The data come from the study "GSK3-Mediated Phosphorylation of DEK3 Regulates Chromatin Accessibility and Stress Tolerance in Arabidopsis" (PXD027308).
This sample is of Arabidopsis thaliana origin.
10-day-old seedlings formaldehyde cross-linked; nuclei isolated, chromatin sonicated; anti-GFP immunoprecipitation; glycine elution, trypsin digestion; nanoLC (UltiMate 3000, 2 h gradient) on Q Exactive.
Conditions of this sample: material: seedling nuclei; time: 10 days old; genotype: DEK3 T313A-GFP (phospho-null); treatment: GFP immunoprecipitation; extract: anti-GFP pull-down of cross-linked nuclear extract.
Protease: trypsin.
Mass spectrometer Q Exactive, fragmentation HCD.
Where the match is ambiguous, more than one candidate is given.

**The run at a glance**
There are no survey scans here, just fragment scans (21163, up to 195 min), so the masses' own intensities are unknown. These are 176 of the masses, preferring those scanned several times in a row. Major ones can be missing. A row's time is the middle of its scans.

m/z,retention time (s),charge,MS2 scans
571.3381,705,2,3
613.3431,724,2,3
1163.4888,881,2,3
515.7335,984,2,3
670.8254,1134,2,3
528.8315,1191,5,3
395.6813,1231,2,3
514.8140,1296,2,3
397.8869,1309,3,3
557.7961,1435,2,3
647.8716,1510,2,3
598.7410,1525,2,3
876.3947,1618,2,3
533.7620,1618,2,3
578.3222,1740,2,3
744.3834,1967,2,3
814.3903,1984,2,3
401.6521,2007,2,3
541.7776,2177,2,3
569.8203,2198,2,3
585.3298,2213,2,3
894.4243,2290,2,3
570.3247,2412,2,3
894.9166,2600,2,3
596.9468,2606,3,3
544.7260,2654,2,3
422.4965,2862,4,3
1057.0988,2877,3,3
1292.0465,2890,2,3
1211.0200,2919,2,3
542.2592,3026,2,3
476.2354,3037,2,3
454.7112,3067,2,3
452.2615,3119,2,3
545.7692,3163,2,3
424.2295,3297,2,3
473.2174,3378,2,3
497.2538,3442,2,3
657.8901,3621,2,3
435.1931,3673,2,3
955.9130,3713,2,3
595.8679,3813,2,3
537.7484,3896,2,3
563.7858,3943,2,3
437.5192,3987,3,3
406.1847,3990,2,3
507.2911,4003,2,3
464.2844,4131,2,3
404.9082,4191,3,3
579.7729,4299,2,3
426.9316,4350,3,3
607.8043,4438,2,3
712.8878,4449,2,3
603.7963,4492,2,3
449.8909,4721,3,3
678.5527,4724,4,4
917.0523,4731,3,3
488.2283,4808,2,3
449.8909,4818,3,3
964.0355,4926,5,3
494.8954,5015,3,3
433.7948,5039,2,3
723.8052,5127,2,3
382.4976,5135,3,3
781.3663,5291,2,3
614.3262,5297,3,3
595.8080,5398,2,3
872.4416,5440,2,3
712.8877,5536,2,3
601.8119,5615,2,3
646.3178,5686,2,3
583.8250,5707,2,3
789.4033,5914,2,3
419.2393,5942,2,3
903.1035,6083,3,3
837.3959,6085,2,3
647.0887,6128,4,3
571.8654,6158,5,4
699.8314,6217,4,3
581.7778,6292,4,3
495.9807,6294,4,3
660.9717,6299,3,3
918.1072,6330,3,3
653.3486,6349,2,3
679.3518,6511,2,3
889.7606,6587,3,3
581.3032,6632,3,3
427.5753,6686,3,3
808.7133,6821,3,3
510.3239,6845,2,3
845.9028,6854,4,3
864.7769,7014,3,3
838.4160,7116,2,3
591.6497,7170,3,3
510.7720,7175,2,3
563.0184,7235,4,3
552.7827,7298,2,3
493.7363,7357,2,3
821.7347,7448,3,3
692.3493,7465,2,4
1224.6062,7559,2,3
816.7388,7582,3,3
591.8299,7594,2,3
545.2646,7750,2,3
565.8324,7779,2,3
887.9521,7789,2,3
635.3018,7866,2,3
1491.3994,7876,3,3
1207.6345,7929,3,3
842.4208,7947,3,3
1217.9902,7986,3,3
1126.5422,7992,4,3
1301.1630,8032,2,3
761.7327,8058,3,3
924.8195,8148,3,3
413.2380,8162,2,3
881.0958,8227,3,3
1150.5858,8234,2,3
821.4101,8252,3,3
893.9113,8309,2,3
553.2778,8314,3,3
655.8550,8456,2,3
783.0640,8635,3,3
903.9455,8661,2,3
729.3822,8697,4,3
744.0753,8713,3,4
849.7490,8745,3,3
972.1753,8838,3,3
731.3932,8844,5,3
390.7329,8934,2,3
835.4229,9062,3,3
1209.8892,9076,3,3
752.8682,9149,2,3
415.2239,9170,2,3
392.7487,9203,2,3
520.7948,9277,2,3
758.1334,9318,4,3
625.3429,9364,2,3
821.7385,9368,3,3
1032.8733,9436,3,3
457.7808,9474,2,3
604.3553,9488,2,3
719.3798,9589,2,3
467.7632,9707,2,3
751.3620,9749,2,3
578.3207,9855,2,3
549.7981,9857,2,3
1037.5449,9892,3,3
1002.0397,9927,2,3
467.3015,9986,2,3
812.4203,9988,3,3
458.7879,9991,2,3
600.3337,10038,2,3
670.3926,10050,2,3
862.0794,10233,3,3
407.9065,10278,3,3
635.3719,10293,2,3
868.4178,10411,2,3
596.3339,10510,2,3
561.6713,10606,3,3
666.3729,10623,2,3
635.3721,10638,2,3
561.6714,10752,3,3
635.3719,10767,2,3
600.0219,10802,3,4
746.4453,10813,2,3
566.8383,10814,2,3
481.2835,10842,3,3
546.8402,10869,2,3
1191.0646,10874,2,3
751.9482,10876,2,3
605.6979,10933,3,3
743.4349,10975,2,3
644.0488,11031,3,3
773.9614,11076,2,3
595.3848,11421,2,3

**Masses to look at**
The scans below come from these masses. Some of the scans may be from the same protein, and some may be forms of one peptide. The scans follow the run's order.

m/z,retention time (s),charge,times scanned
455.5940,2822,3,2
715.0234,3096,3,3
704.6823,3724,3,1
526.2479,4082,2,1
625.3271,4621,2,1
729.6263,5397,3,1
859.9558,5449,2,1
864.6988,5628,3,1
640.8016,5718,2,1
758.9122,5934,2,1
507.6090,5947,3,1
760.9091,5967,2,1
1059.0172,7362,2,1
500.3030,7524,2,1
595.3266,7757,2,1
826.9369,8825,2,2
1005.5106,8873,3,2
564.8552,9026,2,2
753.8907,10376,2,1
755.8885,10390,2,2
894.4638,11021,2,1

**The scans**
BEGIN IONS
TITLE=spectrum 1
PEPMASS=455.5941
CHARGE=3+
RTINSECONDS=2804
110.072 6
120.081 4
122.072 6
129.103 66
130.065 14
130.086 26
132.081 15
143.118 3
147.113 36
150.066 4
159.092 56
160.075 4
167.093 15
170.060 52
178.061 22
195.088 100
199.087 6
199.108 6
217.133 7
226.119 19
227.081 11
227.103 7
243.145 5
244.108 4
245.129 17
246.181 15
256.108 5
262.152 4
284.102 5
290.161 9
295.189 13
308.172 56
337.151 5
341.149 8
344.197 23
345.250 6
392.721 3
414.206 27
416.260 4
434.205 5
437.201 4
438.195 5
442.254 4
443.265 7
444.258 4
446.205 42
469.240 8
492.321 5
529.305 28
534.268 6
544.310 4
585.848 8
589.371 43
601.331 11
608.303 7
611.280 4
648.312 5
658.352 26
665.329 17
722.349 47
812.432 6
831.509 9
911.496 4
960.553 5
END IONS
Interpretation: GHLPENKPFVVK
Assignment confidence: firm, 99%
What each peak is:
* 195.088 = b2
* 129.103 = y1-H2O
* 308.172 = b3
* 589.371 = y5
* 147.113 = y1
* 529.305 = y9++
* 130.086 = y1-NH3
* 344.197 = int PFV
* 245.129 = int PF
* 246.181 = y2
* 167.093 = a2
* 295.189 = y5++
* 831.509 = y7
* 290.161 = b3-H2O
* 469.240 = int PENK
* 585.848 = y10++
* 217.133 = int PF-CO
* 443.265 = int PFVV
* 227.103 = int PE
* 345.250 = y3
* 110.072 = imm H
* 199.108 = int PE-CO
* 534.268 = b5
* 648.312 = b6
* 492.321 = y4
* 243.145 = int NK
* 960.553 = y8
* 120.081 = imm F
* 416.260 = y7++

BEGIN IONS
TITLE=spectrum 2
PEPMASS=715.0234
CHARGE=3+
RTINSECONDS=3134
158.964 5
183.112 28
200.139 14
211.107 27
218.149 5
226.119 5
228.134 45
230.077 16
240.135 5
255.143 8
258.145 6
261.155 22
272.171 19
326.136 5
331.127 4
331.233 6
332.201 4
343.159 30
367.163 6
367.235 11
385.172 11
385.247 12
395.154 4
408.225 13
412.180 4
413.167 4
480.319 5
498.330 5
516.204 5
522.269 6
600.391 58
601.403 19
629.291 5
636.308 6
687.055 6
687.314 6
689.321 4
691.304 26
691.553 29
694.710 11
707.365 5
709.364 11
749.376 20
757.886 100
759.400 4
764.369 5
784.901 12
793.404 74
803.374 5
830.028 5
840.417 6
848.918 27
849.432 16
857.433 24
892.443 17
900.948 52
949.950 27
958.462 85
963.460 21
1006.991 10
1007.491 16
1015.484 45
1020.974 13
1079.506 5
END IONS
Interpretation: unidentified

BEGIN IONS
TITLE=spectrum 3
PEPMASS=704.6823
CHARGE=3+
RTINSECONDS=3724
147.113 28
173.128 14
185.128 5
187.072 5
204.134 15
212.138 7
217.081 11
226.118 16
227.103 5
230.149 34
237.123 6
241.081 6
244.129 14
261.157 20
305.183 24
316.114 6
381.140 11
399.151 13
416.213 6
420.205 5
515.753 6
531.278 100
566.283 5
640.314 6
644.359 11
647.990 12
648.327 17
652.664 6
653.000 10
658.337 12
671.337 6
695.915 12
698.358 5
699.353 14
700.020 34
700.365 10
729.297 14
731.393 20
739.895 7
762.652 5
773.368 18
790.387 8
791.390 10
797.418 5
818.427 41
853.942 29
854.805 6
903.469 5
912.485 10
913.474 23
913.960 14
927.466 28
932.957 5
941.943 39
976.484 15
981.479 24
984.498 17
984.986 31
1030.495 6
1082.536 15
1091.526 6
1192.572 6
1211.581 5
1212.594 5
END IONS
Interpretation: TKGEEIDKETYSSIPETGK
Assignment confidence: firm, 99%
What each peak is:
* 531.278 = y5
* 818.427 = y8
* 941.943 = y17++
* 230.149 = b2
* 147.113 = y1
* 305.183 = y3
* 981.479 = y9
* 731.393 = y7
* 773.368 = b7
* 204.134 = y2
* 1082.536 = y10
* 244.129 = int DK
* 658.337 = b6
* 644.359 = y6
* 791.390 = b14++
* 212.138 = b2-H2O
* 316.114 = int GEE
* 515.753 = b9++
* 416.213 = b4
* 1030.495 = b9
* 187.072 = int GE
* 566.283 = b10++
* 1212.594 = y11 iso1
* 932.957 = y17-H2O++
* 1211.581 = y11
* 227.103 = int PE

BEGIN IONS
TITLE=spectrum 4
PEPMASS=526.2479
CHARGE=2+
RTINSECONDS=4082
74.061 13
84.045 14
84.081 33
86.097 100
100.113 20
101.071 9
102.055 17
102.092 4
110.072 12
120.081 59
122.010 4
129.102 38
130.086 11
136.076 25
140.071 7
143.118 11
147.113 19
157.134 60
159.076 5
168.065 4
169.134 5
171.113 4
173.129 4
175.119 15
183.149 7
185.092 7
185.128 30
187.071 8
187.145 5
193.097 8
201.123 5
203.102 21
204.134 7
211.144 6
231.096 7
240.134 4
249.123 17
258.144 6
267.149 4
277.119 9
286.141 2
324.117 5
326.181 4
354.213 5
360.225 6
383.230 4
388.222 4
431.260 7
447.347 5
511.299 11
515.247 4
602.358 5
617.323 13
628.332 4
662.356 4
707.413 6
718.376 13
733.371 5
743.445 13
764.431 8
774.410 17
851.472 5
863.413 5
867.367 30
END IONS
Interpretation: ALC[+45.9877]TGEAGVGK
Assignment confidence: good, 90%
What each peak is:
* 86.097 = imm L/I
* 157.134 = a2
* 129.102 = y1-H2O
* 84.081 = imm K-NH3
* 867.367 = y9
* 185.128 = b2
* 147.113 = y1
* 102.055 = imm E
* 84.045 = imm E-H2O
* 718.376 = y8
* 617.323 = y7
* 74.061 = imm T
* 130.086 = y1-NH3
* 204.134 = y2
* 431.260 = y5
* 360.225 = y4

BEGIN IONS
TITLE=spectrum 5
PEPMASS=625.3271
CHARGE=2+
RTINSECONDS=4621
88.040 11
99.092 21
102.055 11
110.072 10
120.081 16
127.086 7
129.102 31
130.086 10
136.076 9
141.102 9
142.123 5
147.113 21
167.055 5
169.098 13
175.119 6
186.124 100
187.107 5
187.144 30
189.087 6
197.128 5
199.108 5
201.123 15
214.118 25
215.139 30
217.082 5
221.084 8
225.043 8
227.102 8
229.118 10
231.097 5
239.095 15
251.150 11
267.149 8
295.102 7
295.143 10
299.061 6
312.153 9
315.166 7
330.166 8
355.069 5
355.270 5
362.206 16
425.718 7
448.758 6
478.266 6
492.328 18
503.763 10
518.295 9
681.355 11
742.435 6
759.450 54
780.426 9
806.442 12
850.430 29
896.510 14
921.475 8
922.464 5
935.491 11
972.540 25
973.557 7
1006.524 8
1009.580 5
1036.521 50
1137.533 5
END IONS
Interpretation: NVTENTLM(ox)AIK
Assignment confidence: firm, 99%
What each peak is:
* 186.124 = a2
* 129.102 = y1-H2O
* 214.118 = b2
* 972.540 = y9-CH4SO
* 147.113 = y1
* 806.442 = y7
* 102.055 = imm E
* 935.491 = y8
* 130.086 = y1-NH3
* 312.153 = int VTE-H2O
* 330.166 = int VTE
* 315.166 = b3
* 478.266 = y4

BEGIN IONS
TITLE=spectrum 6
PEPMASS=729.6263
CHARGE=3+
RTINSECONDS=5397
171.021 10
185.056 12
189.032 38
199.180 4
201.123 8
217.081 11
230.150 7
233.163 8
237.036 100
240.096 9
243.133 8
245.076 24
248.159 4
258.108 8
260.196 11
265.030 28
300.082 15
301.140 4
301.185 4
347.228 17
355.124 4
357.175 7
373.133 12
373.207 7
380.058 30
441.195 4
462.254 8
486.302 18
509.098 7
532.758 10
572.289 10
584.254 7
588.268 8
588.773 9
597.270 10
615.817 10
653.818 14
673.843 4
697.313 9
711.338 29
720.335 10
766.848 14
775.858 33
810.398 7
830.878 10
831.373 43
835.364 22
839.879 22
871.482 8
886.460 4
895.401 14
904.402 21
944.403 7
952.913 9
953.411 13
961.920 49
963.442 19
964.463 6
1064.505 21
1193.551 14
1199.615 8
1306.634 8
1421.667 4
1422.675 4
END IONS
Interpretation: DC[+45.9877]DEQEDLETKDEEDSLK
Assignment confidence: good, 90%
What each peak is:
* 237.036 = a2
* 961.920 = y16++
* 831.373 = y14-NH3++
* 775.858 = y13++
* 380.058 = b3
* 711.338 = y12++
* 265.030 = b2
* 245.076 = int DE
* 835.364 = y7
* 839.879 = y14++
* 904.402 = y15++
* 1064.505 = y9
* 347.228 = y3
* 1193.551 = y10
* 653.818 = y11++
* 766.848 = y13-H2O++
* 895.401 = y15-H2O++
* 953.411 = y16-NH3++
* 373.133 = int DEQ
* 260.196 = y2
* 217.081 = int DE-CO
* 830.878 = y14-H2O++
* 532.758 = y9++
* 720.335 = y6
* 240.096 = int EQ-H2O
* 588.773 = y10-H2O++ iso1
* 952.913 = y16-H2O++
* 258.108 = int EQ
* 462.254 = y4
* 243.133 = int LE
* 588.268 = y10-H2O++
* 1306.634 = y11
* 201.123 = int SL
* 509.098 = b4
* 230.150 = int TK
* 355.124 = int DEQ-H2O
* 1422.675 = y12 iso1
* 1421.667 = y12

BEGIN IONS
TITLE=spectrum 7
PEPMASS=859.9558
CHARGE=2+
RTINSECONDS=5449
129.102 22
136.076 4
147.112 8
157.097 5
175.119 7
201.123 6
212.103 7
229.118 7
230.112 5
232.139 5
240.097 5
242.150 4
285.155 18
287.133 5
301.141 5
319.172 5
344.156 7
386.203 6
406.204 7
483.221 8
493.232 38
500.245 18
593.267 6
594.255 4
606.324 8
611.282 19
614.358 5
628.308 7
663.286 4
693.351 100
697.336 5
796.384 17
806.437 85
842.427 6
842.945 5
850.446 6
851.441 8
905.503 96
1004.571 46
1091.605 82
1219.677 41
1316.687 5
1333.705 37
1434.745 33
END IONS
Interpretation: VGQTNQSVVISLSSSGR
Assignment confidence: firm, 99%
What each peak is:
* 693.351 = y7
* 905.503 = y9
* 806.437 = y8
* 1091.605 = y11
* 1004.571 = y10
* 493.232 = y5
* 1333.705 = y13
* 1434.745 = y14
* 129.102 = a2
* 611.282 = b6-NH3
* 285.155 = b3
* 500.245 = b5
* 483.221 = b5-NH3
* 851.441 = parent-NH3++
* 606.324 = y6
* 175.119 = y1
* 406.204 = y4
* 628.308 = b6
* 344.156 = int QTN
* 212.103 = int QT-H2O
* 201.123 = int IS
* 386.203 = b4
* 232.139 = y2
* 319.172 = y3
* 1316.687 = y13-NH3
* 287.133 = int GQT
* 157.097 = b2
* 230.112 = int QT

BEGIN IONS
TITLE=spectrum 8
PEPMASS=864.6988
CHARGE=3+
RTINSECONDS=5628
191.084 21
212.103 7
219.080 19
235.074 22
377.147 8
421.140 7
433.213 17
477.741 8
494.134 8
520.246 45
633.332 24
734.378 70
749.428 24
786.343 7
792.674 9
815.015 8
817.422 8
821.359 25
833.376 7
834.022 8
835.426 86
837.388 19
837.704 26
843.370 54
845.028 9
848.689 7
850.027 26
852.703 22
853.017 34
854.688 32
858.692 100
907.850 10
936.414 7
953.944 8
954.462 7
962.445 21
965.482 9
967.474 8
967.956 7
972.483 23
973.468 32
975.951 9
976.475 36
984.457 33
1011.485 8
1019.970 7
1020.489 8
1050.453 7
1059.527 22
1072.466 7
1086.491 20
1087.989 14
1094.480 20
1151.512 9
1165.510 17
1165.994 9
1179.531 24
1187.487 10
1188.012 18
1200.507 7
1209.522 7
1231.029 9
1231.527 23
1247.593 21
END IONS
Interpretation: no peptide assigned

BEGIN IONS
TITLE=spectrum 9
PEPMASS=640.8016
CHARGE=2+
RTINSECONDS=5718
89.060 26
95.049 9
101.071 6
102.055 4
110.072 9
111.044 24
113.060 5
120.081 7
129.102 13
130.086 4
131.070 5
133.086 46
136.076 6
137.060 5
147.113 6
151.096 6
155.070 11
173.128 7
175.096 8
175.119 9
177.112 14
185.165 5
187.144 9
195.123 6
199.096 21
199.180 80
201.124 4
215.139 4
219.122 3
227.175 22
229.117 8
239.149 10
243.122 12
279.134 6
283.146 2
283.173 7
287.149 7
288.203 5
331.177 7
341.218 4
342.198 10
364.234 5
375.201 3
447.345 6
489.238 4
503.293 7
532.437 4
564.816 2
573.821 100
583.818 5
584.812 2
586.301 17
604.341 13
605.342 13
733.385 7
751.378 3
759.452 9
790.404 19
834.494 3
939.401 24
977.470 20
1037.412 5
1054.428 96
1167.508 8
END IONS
Interpretation: IIDC[+45.9877]GETSQIR
Assignment confidence: good, 90%
What each peak is:
* 1054.428 = y9
* 199.180 = a2
* 939.401 = y8
* 227.175 = b2
* 790.404 = y7
* 604.341 = y5
* 342.198 = b3
* 175.119 = y1
* 1167.508 = y10
* 503.293 = y4
* 733.385 = y6
* 101.071 = imm Q
* 288.203 = y2
* 102.055 = imm E

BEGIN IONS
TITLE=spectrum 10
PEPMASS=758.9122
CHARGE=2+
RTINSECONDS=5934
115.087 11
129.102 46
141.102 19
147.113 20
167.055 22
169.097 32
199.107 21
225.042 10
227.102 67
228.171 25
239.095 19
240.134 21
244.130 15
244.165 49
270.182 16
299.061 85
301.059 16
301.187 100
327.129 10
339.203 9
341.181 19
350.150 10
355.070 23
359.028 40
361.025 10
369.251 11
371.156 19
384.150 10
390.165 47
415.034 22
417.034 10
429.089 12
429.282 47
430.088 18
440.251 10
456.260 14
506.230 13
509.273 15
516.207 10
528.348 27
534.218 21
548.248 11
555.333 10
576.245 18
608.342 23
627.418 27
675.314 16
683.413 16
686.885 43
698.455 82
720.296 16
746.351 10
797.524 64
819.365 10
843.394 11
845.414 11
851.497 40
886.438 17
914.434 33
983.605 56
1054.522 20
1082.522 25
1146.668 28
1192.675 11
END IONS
Interpretation: GSPEYWVAVVKPGK
Assignment confidence: firm, 99%
What each peak is:
* 301.187 = y3
* 698.455 = y7
* 797.524 = y8
* 983.605 = y9
* 390.165 = int PEY
* 429.282 = y4
* 129.102 = y1-H2O
* 686.885 = y12++
* 1146.668 = y10
* 627.418 = y6
* 528.348 = y5
* 534.218 = b5
* 147.113 = y1
* 371.156 = b4
* 576.245 = int PEYW
* 675.314 = int PEYWV
* 270.182 = int VAV
* 720.296 = b6
* 456.260 = int WVAV
* 369.251 = int VAVV
* 819.365 = b7
* 746.351 = int PEYWVA
* 516.207 = b5-H2O

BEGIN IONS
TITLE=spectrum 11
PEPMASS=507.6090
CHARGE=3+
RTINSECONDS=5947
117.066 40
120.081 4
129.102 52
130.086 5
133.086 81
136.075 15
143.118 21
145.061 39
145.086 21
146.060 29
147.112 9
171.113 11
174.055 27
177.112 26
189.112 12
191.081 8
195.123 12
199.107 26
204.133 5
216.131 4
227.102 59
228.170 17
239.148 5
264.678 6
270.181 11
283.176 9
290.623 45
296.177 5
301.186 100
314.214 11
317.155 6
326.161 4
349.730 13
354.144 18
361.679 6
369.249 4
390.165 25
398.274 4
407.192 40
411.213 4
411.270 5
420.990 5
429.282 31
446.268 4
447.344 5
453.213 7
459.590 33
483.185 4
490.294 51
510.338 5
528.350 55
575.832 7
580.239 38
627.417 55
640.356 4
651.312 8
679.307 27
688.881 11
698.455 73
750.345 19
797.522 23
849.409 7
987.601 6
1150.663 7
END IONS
Compared with scan 10, the neutral mass is about 4.00 Da heavier. Shared peaks include scan 10's y1, y3, y4, y5, y6, y7 and y8. Moved by the same mass, divided by the ion's charge: scan 10's y9 to 987.601, y10 to 1150.663, y12++ to 688.881.
Interpretation: GSPEYW(kyn)VAVVKPGK
Assignment confidence: good, 90%
What each peak is:
* 301.186 = y3
* 698.455 = y7
* 627.417 = y6
* 528.350 = y5
* 129.102 = y1-H2O
* 117.066 = a2
* 145.061 = b2
* 580.239 = int PEYW(kyn)
* 459.590 = y12+++
* 429.282 = y4
* 679.307 = int PEYW(kyn)V
* 390.165 = int PEY
* 797.522 = y8
* 750.345 = int PEYW(kyn)VA
* 136.075 = imm Y
* 349.730 = y7++
* 688.881 = y12++
* 314.214 = y6++
* 270.181 = int VAV
* 147.112 = y1
* 283.176 = y3-H2O
* 1150.663 = y10
* 453.213 = int YW(kyn)V
* 575.832 = y10++
* 987.601 = y9
* 264.678 = y5++
* 411.270 = y4-H2O
* 130.086 = y1-NH3
* 204.133 = y2
* 483.185 = int EYW(kyn)
* 369.249 = int VAVV
* 640.356 = y11++
* 398.274 = int AVVK

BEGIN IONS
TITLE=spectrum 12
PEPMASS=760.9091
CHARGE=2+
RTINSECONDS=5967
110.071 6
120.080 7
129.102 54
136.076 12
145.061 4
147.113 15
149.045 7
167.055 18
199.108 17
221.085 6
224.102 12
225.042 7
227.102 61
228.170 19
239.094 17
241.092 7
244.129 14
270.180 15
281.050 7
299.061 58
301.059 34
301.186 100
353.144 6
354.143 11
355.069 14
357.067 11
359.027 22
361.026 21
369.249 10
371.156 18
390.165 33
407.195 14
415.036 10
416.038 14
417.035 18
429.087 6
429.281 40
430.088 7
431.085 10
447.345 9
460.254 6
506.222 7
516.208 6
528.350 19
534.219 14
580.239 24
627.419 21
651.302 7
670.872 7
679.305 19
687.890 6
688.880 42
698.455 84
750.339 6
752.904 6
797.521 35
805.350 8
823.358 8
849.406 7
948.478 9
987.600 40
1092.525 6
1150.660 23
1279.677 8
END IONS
The same neutral mass as scan 11, at another charge and at about the same time. Recurring here: that scan's y4, y5, y6, y7, y8, y9, y10 and y12++.
Interpretation: GSPEYW(kyn)VAVVKPGK
Assignment confidence: good, 90%
What each peak is:
* 301.186 = y3
* 698.455 = y7
* 227.102 = int PE
* 129.102 = y1-H2O
* 688.880 = y12++
* 987.600 = y9
* 429.281 = y4
* 797.521 = y8
* 390.165 = int PEY
* 580.239 = int PEYW(kyn)
* 1150.660 = y10
* 627.419 = y6
* 528.350 = y5
* 228.170 = int VK
* 679.305 = int PEYW(kyn)V
* 371.156 = b4
* 199.108 = int PE-CO
* 147.113 = y1
* 270.180 = int VAV
* 534.219 = b5
* 224.102 = b3-H2O
* 136.076 = imm Y
* 354.143 = int YW(kyn)
* 369.249 = int VAVV
* 823.358 = b7
* 805.350 = b7-H2O
* 506.222 = a5
* 516.208 = b5-H2O
* 750.339 = int PEYW(kyn)VA
* 353.144 = b4-H2O
* 460.254 = int W(kyn)VAV
* 1092.525 = b10
* 145.061 = b2

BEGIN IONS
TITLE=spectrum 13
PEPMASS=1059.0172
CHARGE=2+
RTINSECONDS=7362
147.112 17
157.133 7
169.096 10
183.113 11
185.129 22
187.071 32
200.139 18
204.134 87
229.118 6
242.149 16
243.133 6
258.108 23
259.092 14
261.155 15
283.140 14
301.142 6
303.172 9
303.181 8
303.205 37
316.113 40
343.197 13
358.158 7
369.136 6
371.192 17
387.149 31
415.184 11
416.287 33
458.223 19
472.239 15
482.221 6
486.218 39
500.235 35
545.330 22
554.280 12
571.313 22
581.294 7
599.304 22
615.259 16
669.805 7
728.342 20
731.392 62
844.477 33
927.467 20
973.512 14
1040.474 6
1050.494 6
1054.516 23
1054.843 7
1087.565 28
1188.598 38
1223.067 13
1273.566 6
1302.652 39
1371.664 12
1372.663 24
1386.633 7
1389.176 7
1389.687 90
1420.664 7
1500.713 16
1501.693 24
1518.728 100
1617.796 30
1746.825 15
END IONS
Interpretation: IAGEEVESNTNELGEELVGK
Assignment confidence: firm, 99%
What each peak is:
* 1518.728 = y14
* 1389.687 = y13
* 204.134 = y2
* 731.392 = y7
* 316.113 = int GEE
* 1302.652 = y12
* 1188.598 = y11
* 303.205 = y3
* 500.235 = b5
* 416.287 = y4
* 844.477 = y8
* 187.071 = int GE
* 387.149 = int AGEE
* 1617.796 = y15
* 1087.565 = y10
* 1501.693 = y14-NH3
* 1372.663 = y13-NH3
* 258.108 = int AGE
* 599.304 = b6
* 545.330 = y5
* 185.129 = b2
* 728.342 = b7
* 458.223 = int TNEL
* 147.112 = y1
* 371.192 = b4
* 242.149 = b3
* 1500.713 = y14-H2O
* 1746.825 = y16
* 472.239 = a5
* 259.092 = int EE
* 973.512 = y9
* 343.197 = a4
* 1371.664 = y13-H2O
* 415.184 = int GEEV
* 1386.633 = b13
* 581.294 = b6-H2O
* 157.133 = a2
* 358.158 = int EEV
* 482.221 = b5-H2O
* 229.118 = int EV
* 1050.494 = parent-NH3++
* 243.133 = int EL
* 1273.566 = b12

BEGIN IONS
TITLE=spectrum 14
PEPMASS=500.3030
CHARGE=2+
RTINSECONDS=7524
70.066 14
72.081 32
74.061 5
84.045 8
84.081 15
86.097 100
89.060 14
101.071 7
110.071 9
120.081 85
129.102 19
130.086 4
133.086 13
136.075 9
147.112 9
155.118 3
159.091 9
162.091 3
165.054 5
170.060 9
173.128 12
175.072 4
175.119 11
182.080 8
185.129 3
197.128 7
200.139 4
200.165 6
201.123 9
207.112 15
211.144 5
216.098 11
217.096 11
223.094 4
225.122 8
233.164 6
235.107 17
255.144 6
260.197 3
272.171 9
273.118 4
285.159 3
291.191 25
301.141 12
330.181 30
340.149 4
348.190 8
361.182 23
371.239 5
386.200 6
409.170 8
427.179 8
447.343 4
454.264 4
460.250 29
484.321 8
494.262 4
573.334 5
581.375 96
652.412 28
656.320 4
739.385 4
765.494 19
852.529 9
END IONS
Interpretation: FSLAPLVPR
Assignment confidence: firm, 99%
What each peak is:
* 86.097 = imm L/I
* 581.375 = y5
* 120.081 = imm F
* 72.081 = imm V
* 330.181 = b3-H2O
* 652.412 = y6
* 291.191 = y5++
* 765.494 = y7
* 235.107 = b2
* 207.112 = a2
* 70.066 = imm P
* 173.128 = int SL-CO
* 175.119 = y1
* 217.096 = b2-H2O
* 272.171 = y2
* 852.529 = y8
* 201.123 = int SL
* 484.321 = y4
* 348.190 = b3
* 197.128 = int VP
* 255.144 = y2-NH3
* 371.239 = y3
* 211.144 = int PL
* 185.129 = int LA

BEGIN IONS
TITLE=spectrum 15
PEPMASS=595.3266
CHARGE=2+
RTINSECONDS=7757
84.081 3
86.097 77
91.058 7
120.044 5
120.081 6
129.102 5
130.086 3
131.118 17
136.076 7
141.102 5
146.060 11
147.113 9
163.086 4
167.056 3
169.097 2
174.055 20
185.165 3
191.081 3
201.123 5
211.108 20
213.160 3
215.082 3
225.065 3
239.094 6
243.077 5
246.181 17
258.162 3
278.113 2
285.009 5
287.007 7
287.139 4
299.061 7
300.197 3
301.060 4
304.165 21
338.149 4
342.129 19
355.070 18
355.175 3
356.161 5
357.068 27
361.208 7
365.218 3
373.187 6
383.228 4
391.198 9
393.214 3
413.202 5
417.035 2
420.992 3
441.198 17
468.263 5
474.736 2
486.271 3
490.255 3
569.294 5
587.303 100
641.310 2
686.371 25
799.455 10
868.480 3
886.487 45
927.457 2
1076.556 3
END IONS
Interpretation: LW(kyn)SLVPEDVK
Assignment confidence: good, 90%
What each peak is:
* 587.303 = y5
* 86.097 = imm L/I
* 886.487 = y8
* 686.371 = y6
* 304.165 = b2
* 342.129 = int PED
* 246.181 = y2
* 441.198 = int VPED
* 799.455 = y7
* 147.113 = y1
* 391.198 = b3
* 361.208 = y3
* 373.187 = b3-H2O
* 129.102 = y1-H2O
* 569.294 = y5-H2O
* 201.123 = int SL
* 185.165 = int LV-CO
* 213.160 = int LV
* 490.255 = y4
* 130.086 = y1-NH3
* 84.081 = imm K-NH3
* 868.480 = y8-H2O
* 486.271 = b4-H2O
* 1076.556 = y9
* 278.113 = int W(kyn)S

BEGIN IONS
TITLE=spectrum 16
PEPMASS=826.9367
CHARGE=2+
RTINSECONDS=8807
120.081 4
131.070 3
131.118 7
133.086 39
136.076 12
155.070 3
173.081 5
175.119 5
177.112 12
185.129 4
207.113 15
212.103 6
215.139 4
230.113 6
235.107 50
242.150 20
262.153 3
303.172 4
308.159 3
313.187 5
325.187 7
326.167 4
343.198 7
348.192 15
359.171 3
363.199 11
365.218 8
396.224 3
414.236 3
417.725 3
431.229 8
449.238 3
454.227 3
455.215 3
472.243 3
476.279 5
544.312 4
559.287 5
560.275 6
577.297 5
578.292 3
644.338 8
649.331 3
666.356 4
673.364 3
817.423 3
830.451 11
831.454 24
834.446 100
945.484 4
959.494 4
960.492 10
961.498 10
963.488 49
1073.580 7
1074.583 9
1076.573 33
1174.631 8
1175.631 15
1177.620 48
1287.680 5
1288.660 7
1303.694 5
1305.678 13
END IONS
Interpretation: YALQTLEPAW(kyn)ITSR
Assignment confidence: good, 90%
What each peak is:
* 834.446 = y7
* 235.107 = b2
* 963.488 = y8
* 1177.620 = y10
* 1076.573 = y9
* 242.150 = int LQ
* 348.192 = b3
* 207.113 = a2
* 1305.678 = y11
* 136.076 = imm Y
* 363.199 = y3
* 644.338 = y11-H2O++
* 325.187 = int LQT-H2O
* 1288.660 = y11-NH3
* 343.198 = int LQT
* 212.103 = int QT-H2O
* 230.113 = int QT
* 560.275 = b5-NH3
* 559.287 = b5-H2O
* 577.297 = b5
* 476.279 = y4
* 175.119 = y1
* 313.187 = int ALQ
* 215.139 = int TL
* 666.356 = y5
* 945.484 = y8-H2O
* 185.129 = int AL
* 472.243 = int QTLE
* 817.423 = y7-NH3
* 414.236 = int ALQT
* 649.331 = y5-NH3
* 359.171 = int PAW(kyn)
* 262.153 = y2
* 417.725 = y7++

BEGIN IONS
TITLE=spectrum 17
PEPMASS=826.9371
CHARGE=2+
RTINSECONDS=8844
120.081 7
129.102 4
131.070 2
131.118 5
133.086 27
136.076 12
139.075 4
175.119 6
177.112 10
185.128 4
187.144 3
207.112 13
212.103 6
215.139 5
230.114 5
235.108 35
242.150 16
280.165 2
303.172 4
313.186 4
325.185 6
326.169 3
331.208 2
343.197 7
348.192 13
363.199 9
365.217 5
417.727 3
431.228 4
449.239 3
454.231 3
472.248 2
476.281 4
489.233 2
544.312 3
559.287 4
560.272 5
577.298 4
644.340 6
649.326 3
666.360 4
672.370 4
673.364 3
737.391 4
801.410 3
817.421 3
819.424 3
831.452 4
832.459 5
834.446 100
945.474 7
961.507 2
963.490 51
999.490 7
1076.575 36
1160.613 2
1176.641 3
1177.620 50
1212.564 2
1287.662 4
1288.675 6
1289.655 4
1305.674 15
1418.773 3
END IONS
The same precursor as scan 16. The peaks in common include scan 16's y4, y5, y7, y7++, y8, y9, y10 and y11.
Interpretation: YALQTLEPAW(kyn)ITSR
Assignment confidence: good, 90%
What each peak is:
* 834.446 = y7
* 963.490 = y8
* 1177.620 = y10
* 1076.575 = y9
* 235.108 = b2
* 242.150 = int LQ
* 1305.674 = y11
* 207.112 = a2
* 348.192 = b3
* 136.076 = imm Y
* 363.199 = y3
* 945.474 = y8-H2O
* 343.197 = int LQT
* 212.103 = int QT-H2O
* 325.185 = int LQT-H2O
* 644.340 = y11-H2O++
* 1288.675 = y11-H2O iso1
* 175.119 = y1
* 215.139 = int TL
* 560.272 = b5-NH3
* 230.114 = int QT
* 313.186 = int ALQ
* 559.287 = b5-H2O
* 185.128 = int AL
* 476.281 = y4
* 1287.662 = y11-H2O
* 672.370 = b6-H2O
* 737.391 = y6
* 577.298 = b5
* 666.360 = y5
* 801.410 = b7-H2O
* 1418.773 = y12
* 817.421 = y7-NH3
* 819.424 = b7
* 187.144 = int TL-CO
* 649.326 = y5-NH3
* 417.727 = y7++

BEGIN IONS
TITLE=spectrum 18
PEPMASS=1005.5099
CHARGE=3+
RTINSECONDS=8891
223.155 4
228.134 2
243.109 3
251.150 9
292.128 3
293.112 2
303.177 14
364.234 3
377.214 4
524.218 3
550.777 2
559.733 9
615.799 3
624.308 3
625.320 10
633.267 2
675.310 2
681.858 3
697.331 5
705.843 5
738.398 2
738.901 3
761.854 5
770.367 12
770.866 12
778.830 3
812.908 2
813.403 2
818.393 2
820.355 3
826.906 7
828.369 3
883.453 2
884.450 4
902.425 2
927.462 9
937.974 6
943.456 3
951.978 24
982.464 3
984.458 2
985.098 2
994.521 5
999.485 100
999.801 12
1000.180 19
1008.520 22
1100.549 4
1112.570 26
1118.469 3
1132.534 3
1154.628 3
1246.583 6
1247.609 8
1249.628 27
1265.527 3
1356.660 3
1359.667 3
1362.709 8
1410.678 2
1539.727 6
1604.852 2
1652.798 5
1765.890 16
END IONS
Interpretation: no reliable match

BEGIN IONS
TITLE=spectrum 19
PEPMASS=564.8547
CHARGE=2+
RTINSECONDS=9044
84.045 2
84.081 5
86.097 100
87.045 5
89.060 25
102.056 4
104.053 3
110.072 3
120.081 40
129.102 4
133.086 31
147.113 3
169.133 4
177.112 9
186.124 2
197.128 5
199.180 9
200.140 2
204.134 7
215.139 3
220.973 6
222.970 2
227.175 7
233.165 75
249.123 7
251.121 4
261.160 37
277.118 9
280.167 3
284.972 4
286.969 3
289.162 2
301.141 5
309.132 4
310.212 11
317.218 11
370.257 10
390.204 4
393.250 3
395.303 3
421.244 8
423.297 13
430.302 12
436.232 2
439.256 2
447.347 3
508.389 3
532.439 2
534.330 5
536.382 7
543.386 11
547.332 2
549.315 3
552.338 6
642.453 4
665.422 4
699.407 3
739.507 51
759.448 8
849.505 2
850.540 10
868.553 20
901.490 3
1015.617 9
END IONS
Interpretation: IFEPVLLLGK
Assignment confidence: firm, 99%
What each peak is:
* 86.097 = imm L/I
* 233.165 = a2
* 739.507 = y7
* 120.081 = imm F
* 261.160 = b2
* 868.553 = y8
* 423.297 = int PVLL
* 430.302 = y4
* 310.212 = int PVL
* 543.386 = y5
* 317.218 = y3
* 850.540 = y8-H2O
* 370.257 = y7++
* 1015.617 = y9
* 277.118 = int FE
* 199.180 = int LL-CO
* 227.175 = int LL
* 204.134 = y2
* 536.382 = int PVLLL
* 249.123 = int FE-CO
* 84.081 = imm K-NH3
* 197.128 = int PV
* 169.133 = int PV-CO
* 129.102 = y1-H2O
* 642.453 = y6
* 390.204 = b3
* 102.056 = imm E
* 699.407 = b6
* 147.113 = y1
* 84.045 = imm E-H2O
* 439.256 = int EPVL
* 186.124 = y2-H2O

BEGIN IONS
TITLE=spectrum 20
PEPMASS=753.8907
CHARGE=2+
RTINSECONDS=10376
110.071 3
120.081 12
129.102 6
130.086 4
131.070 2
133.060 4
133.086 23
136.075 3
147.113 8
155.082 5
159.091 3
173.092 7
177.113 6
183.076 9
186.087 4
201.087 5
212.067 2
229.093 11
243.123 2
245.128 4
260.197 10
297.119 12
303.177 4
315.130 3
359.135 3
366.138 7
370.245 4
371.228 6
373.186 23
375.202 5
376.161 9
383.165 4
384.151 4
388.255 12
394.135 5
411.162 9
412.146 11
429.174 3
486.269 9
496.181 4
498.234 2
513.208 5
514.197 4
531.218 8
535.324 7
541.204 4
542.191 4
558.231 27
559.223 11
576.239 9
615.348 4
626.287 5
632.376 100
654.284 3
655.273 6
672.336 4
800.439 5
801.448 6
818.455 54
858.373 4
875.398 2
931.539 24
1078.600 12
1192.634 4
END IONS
Interpretation: EANNFLWPFQLK
Assignment confidence: firm, 99%
What each peak is:
* 632.376 = y5
* 818.455 = y6
* 558.231 = b5-H2O
* 931.539 = y7
* 373.186 = int PFQ
* 388.255 = y3
* 120.081 = imm F
* 297.119 = b3-H2O
* 1078.600 = y8
* 229.093 = int NN
* 412.146 = b4-NH3
* 260.197 = y2
* 486.269 = int PFQL
* 376.161 = int NNF
* 183.076 = b2-H2O
* 411.162 = b4-H2O
* 576.239 = b5
* 147.113 = y1
* 535.324 = y4
* 173.092 = a2
* 371.228 = y3-NH3
* 129.102 = y1-H2O
* 201.087 = b2
* 375.202 = int NFL
* 130.086 = y1-NH3
* 370.245 = y3-H2O
* 186.087 = int AN
* 858.373 = b7-NH3
* 245.128 = int PF
* 615.348 = y5-NH3
* 159.091 = imm W
* 429.174 = b4
* 315.130 = b3
* 875.398 = b7

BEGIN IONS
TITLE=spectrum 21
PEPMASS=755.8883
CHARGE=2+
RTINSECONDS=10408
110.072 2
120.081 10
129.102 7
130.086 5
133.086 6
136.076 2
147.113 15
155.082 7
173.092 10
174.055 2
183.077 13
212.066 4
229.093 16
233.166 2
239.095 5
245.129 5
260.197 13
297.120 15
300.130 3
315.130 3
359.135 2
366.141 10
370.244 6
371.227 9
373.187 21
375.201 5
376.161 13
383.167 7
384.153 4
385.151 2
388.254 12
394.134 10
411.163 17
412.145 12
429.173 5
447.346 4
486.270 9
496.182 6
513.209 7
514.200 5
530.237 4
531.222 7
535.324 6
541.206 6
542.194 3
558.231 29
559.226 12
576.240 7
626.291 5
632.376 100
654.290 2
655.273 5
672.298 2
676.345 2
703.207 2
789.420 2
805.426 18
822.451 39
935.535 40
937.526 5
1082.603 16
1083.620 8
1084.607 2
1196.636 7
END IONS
Against scan 20, the neutral mass is about 4.00 Da heavier. The peaks in common include scan 20's b3, b4, b5, y1, y2, y3, y4 and y5. Moved by the same mass: scan 20's y6 to 822.451, y7 to 935.535, y8 to 1082.603.
Interpretation: EANNFLW(kyn)PFQLK
Assignment confidence: good, 90%
What each peak is:
* 632.376 = y5
* 935.535 = y7
* 822.451 = y6
* 558.231 = b5-H2O
* 373.187 = int PFQ
* 805.426 = y6-NH3
* 411.163 = b4-H2O
* 1082.603 = y8
* 229.093 = int NN
* 297.120 = b3-H2O
* 147.113 = y1
* 376.161 = int NNF
* 183.077 = b2-H2O
* 260.197 = y2
* 388.254 = y3
* 412.145 = b4-NH3
* 173.092 = a2
* 120.081 = imm F
* 486.270 = int PFQL
* 371.227 = y3-NH3
* 576.240 = b5
* 1196.636 = y9
* 129.102 = y1-H2O
* 535.324 = y4
* 370.244 = y3-H2O
* 375.201 = int NFL
* 130.086 = y1-NH3
* 245.129 = int PF
* 429.173 = b4
* 315.130 = b3
* 300.130 = int ANN
* 672.298 = b6-NH3

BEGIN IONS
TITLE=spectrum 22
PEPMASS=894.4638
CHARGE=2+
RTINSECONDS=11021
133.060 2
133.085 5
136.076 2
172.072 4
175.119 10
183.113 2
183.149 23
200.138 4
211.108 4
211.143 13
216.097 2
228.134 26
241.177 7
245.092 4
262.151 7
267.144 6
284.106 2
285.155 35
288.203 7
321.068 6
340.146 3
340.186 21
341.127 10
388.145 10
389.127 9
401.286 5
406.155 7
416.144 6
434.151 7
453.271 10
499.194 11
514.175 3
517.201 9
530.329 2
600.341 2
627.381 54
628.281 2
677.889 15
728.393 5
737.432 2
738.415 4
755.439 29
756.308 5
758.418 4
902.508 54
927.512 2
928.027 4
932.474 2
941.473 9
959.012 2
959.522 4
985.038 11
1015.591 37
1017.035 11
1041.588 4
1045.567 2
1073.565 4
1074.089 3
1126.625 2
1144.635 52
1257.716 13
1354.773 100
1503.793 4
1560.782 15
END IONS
Interpretation: LNGC[+45.9877]PIELFQPEILR
Assignment confidence: good, 90%
What each peak is:
* 1354.773 = y11
* 902.508 = y7
* 627.381 = y5
* 1144.635 = y9
* 1015.591 = y8
* 285.155 = b3
* 755.439 = y6
* 228.134 = b2
* 183.149 = int PI-CO
* 340.186 = int PIE
* 677.889 = y11++
* 1560.782 = y13
* 1257.716 = y10
* 211.143 = int PI
* 453.271 = int PIEL
* 175.119 = y1
* 406.155 = a4
* 288.203 = y2
* 434.151 = b4
* 267.144 = b3-H2O
* 416.144 = b4-H2O
* 321.068 = int NGC[+45.9877]
* 756.308 = b7-NH3
* 728.393 = int PIELFQ
* 401.286 = y3
* 211.108 = b2-NH3
* 172.072 = int NG
* 200.138 = a2
* 738.415 = y6-NH3
* 514.175 = b5-NH3
* 600.341 = int PIELF
* 530.329 = y4
* 1126.625 = y9-H2O
* 737.432 = y6-H2O

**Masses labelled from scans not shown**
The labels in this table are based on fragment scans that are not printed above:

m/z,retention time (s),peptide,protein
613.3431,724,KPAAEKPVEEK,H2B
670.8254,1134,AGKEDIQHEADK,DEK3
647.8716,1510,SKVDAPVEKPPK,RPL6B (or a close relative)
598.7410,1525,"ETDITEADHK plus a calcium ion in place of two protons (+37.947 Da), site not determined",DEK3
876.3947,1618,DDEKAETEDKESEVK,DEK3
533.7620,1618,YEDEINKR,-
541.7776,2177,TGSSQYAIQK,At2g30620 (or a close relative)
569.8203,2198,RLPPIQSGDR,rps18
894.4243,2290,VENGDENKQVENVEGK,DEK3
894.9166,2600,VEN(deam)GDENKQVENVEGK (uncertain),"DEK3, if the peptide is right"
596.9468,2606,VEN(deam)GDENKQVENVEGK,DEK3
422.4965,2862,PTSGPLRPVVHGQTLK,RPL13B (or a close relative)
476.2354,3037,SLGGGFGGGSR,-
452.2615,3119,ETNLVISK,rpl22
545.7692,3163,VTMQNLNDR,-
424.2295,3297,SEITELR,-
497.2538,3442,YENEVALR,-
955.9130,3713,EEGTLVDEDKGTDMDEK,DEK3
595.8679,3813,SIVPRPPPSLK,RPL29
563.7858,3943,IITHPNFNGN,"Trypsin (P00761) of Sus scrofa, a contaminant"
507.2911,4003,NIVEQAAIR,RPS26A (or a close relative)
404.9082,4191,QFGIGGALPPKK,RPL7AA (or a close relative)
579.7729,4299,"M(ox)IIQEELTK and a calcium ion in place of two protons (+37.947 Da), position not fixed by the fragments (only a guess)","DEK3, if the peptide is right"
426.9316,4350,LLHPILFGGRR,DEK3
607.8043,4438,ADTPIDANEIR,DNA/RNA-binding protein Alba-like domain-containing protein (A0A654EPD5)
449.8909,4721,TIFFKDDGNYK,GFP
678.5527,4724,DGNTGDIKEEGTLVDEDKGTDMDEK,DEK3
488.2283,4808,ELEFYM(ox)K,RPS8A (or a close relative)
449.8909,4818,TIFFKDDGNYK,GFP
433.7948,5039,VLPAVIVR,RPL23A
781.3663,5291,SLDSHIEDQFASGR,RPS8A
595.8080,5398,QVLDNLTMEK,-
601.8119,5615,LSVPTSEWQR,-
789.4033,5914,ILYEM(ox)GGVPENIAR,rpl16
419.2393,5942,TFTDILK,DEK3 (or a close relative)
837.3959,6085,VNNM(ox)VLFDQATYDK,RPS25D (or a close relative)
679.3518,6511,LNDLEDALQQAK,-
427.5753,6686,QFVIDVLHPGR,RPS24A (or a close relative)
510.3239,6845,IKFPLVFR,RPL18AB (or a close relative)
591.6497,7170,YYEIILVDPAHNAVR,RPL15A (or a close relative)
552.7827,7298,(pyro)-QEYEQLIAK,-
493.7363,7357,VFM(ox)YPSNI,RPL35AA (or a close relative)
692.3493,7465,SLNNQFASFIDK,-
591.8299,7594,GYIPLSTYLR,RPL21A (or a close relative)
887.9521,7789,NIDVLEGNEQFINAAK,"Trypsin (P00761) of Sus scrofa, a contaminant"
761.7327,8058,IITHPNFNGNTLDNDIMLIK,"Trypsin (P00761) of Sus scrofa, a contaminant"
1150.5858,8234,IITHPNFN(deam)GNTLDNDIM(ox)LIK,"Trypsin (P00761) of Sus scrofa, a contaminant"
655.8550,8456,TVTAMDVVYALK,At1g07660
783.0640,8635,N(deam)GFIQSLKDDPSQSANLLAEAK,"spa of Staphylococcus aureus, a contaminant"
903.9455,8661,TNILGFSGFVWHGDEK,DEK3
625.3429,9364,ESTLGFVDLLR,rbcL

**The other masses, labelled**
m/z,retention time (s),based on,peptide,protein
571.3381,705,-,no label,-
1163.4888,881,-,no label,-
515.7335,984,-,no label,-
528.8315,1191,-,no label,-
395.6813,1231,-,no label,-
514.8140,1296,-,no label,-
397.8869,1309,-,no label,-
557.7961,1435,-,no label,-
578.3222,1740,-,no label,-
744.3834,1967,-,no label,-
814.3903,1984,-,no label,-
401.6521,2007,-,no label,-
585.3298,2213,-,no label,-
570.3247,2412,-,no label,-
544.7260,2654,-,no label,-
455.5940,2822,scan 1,GHLPENKPFVVK,RPL27AB (or a close relative)
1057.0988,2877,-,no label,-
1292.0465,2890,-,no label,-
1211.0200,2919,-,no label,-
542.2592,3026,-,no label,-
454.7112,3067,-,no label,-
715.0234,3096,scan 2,no label,-
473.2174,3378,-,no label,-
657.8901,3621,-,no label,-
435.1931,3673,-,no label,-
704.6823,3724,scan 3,TKGEEIDKETYSSIPETGK,PDS5E
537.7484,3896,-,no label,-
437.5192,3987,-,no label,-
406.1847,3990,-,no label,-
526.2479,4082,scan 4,ALC[+45.9877]TGEAGVGK,CYP63
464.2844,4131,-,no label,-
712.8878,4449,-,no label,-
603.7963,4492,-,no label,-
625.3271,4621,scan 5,NVTENTLM(ox)AIK,RPL24C
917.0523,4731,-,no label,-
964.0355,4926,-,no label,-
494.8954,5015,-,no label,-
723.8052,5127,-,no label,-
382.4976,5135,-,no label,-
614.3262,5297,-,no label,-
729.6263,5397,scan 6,DC[+45.9877]DEQEDLETKDEEDSLK,PDS5E
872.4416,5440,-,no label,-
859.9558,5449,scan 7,VGQTNQSVVISLSSSGR,PDS5E
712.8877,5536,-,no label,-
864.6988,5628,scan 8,no label,-
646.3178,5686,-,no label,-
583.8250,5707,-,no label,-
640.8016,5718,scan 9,IIDC[+45.9877]GETSQIR,CYP63
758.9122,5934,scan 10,GSPEYWVAVVKPGK,rpl16
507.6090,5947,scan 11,GSPEYW(kyn)VAVVKPGK,rpl16
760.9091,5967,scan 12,GSPEYW(kyn)VAVVKPGK,rpl16
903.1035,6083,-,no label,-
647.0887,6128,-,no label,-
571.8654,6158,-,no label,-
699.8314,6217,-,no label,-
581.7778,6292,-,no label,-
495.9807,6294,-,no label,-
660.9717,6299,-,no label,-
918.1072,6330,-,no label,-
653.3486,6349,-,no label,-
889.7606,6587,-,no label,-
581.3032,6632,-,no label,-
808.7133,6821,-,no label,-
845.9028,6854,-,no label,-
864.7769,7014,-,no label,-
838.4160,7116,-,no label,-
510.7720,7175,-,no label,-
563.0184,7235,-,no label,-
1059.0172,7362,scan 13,IAGEEVESNTNELGEELVGK,PDS5E
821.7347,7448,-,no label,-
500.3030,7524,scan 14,FSLAPLVPR,PGK1 (or a close relative)
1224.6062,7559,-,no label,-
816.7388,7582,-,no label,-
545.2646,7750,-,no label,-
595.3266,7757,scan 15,LW(kyn)SLVPEDVK,RPL27AB (or a close relative)
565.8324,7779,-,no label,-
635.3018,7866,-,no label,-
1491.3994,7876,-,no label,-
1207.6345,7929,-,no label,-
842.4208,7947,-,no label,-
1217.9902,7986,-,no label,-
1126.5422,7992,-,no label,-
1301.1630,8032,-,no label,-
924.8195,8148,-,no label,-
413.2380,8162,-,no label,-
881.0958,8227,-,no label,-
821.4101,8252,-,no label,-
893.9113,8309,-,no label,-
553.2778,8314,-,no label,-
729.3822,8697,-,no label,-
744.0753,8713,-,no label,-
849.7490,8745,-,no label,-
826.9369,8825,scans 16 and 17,YALQTLEPAW(kyn)ITSR,rpl16 (or a close relative)
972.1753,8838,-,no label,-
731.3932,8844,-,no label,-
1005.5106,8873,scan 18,no label,-
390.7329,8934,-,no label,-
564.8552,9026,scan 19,IFEPVLLLGK,RPS16C (or a close relative)
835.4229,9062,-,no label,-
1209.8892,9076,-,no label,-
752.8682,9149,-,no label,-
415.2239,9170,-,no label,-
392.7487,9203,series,"likely a PEG-type polymer or detergent, in a series 44.026 Da apart in neutral mass",-
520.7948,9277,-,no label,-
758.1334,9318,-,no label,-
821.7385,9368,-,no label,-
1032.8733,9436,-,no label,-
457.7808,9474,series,"likely a PEG-type polymer or detergent, in a series 44.026 Da apart in neutral mass",-
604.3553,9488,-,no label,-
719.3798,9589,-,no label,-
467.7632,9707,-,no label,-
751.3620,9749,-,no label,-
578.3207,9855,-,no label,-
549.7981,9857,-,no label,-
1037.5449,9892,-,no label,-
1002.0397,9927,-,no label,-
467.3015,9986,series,"likely a PEG-type polymer or detergent, in a series 44.026 Da apart in neutral mass",-
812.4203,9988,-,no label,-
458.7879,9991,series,"likely a PEG-type polymer or detergent, in a series 44.026 Da apart in neutral mass",-
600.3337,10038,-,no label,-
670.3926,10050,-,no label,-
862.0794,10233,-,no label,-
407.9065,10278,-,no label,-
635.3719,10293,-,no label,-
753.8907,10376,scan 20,EANNFLWPFQLK,RPL7C (or a close relative)
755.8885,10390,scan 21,EANNFLW(kyn)PFQLK,RPL7C (or a close relative)
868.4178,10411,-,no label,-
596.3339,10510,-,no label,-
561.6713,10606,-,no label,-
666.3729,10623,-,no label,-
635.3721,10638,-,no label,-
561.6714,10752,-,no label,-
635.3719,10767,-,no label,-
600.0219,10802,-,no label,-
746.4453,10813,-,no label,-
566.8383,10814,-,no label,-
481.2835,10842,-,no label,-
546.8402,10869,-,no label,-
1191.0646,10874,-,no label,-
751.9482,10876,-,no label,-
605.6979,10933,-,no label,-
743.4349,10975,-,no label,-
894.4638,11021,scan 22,LNGC[+45.9877]PIELFQPEILR,RPS16C (or a close relative)
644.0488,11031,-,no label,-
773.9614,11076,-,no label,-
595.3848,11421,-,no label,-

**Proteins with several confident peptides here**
- Scans 1 and 15: 2 peptides of Large ribosomal subunit protein uL15y (RPL27AB, Q9LR33). These scans cover residues 78-87 and 112-123 of its 146 residues. Each could also come from a close relative.
- Scans 3, 6, 7 and 13: 4 peptides of Sister chromatid cohesion protein PDS5 homolog E (PDS5E, Q9S9P0). These scans cover residues 394-410, 555-574, 746-763 and 938-956 of its 990 residues.
- Scans 4 and 9: 2 peptides of Peptidyl-prolyl cis-trans isomerase CYP63 (CYP63, Q9LY75). These scans cover residues 41-51 and 169-179 of its 570 residues.
- Scans 10, 11, 12, 16 and 17: 2 peptides of Large ribosomal subunit protein uL16c (rpl16, P56793). These scans cover residues 32-45 and 88-101 of its 135 residues. 1 of the peptides could also come from a close relative.
- Scans 19 and 22: 2 peptides of Small ribosomal subunit protein uS9x (RPS16C, Q42340). These scans cover residues 34-48 and 51-60 of its 146 residues. Each could also come from a close relative.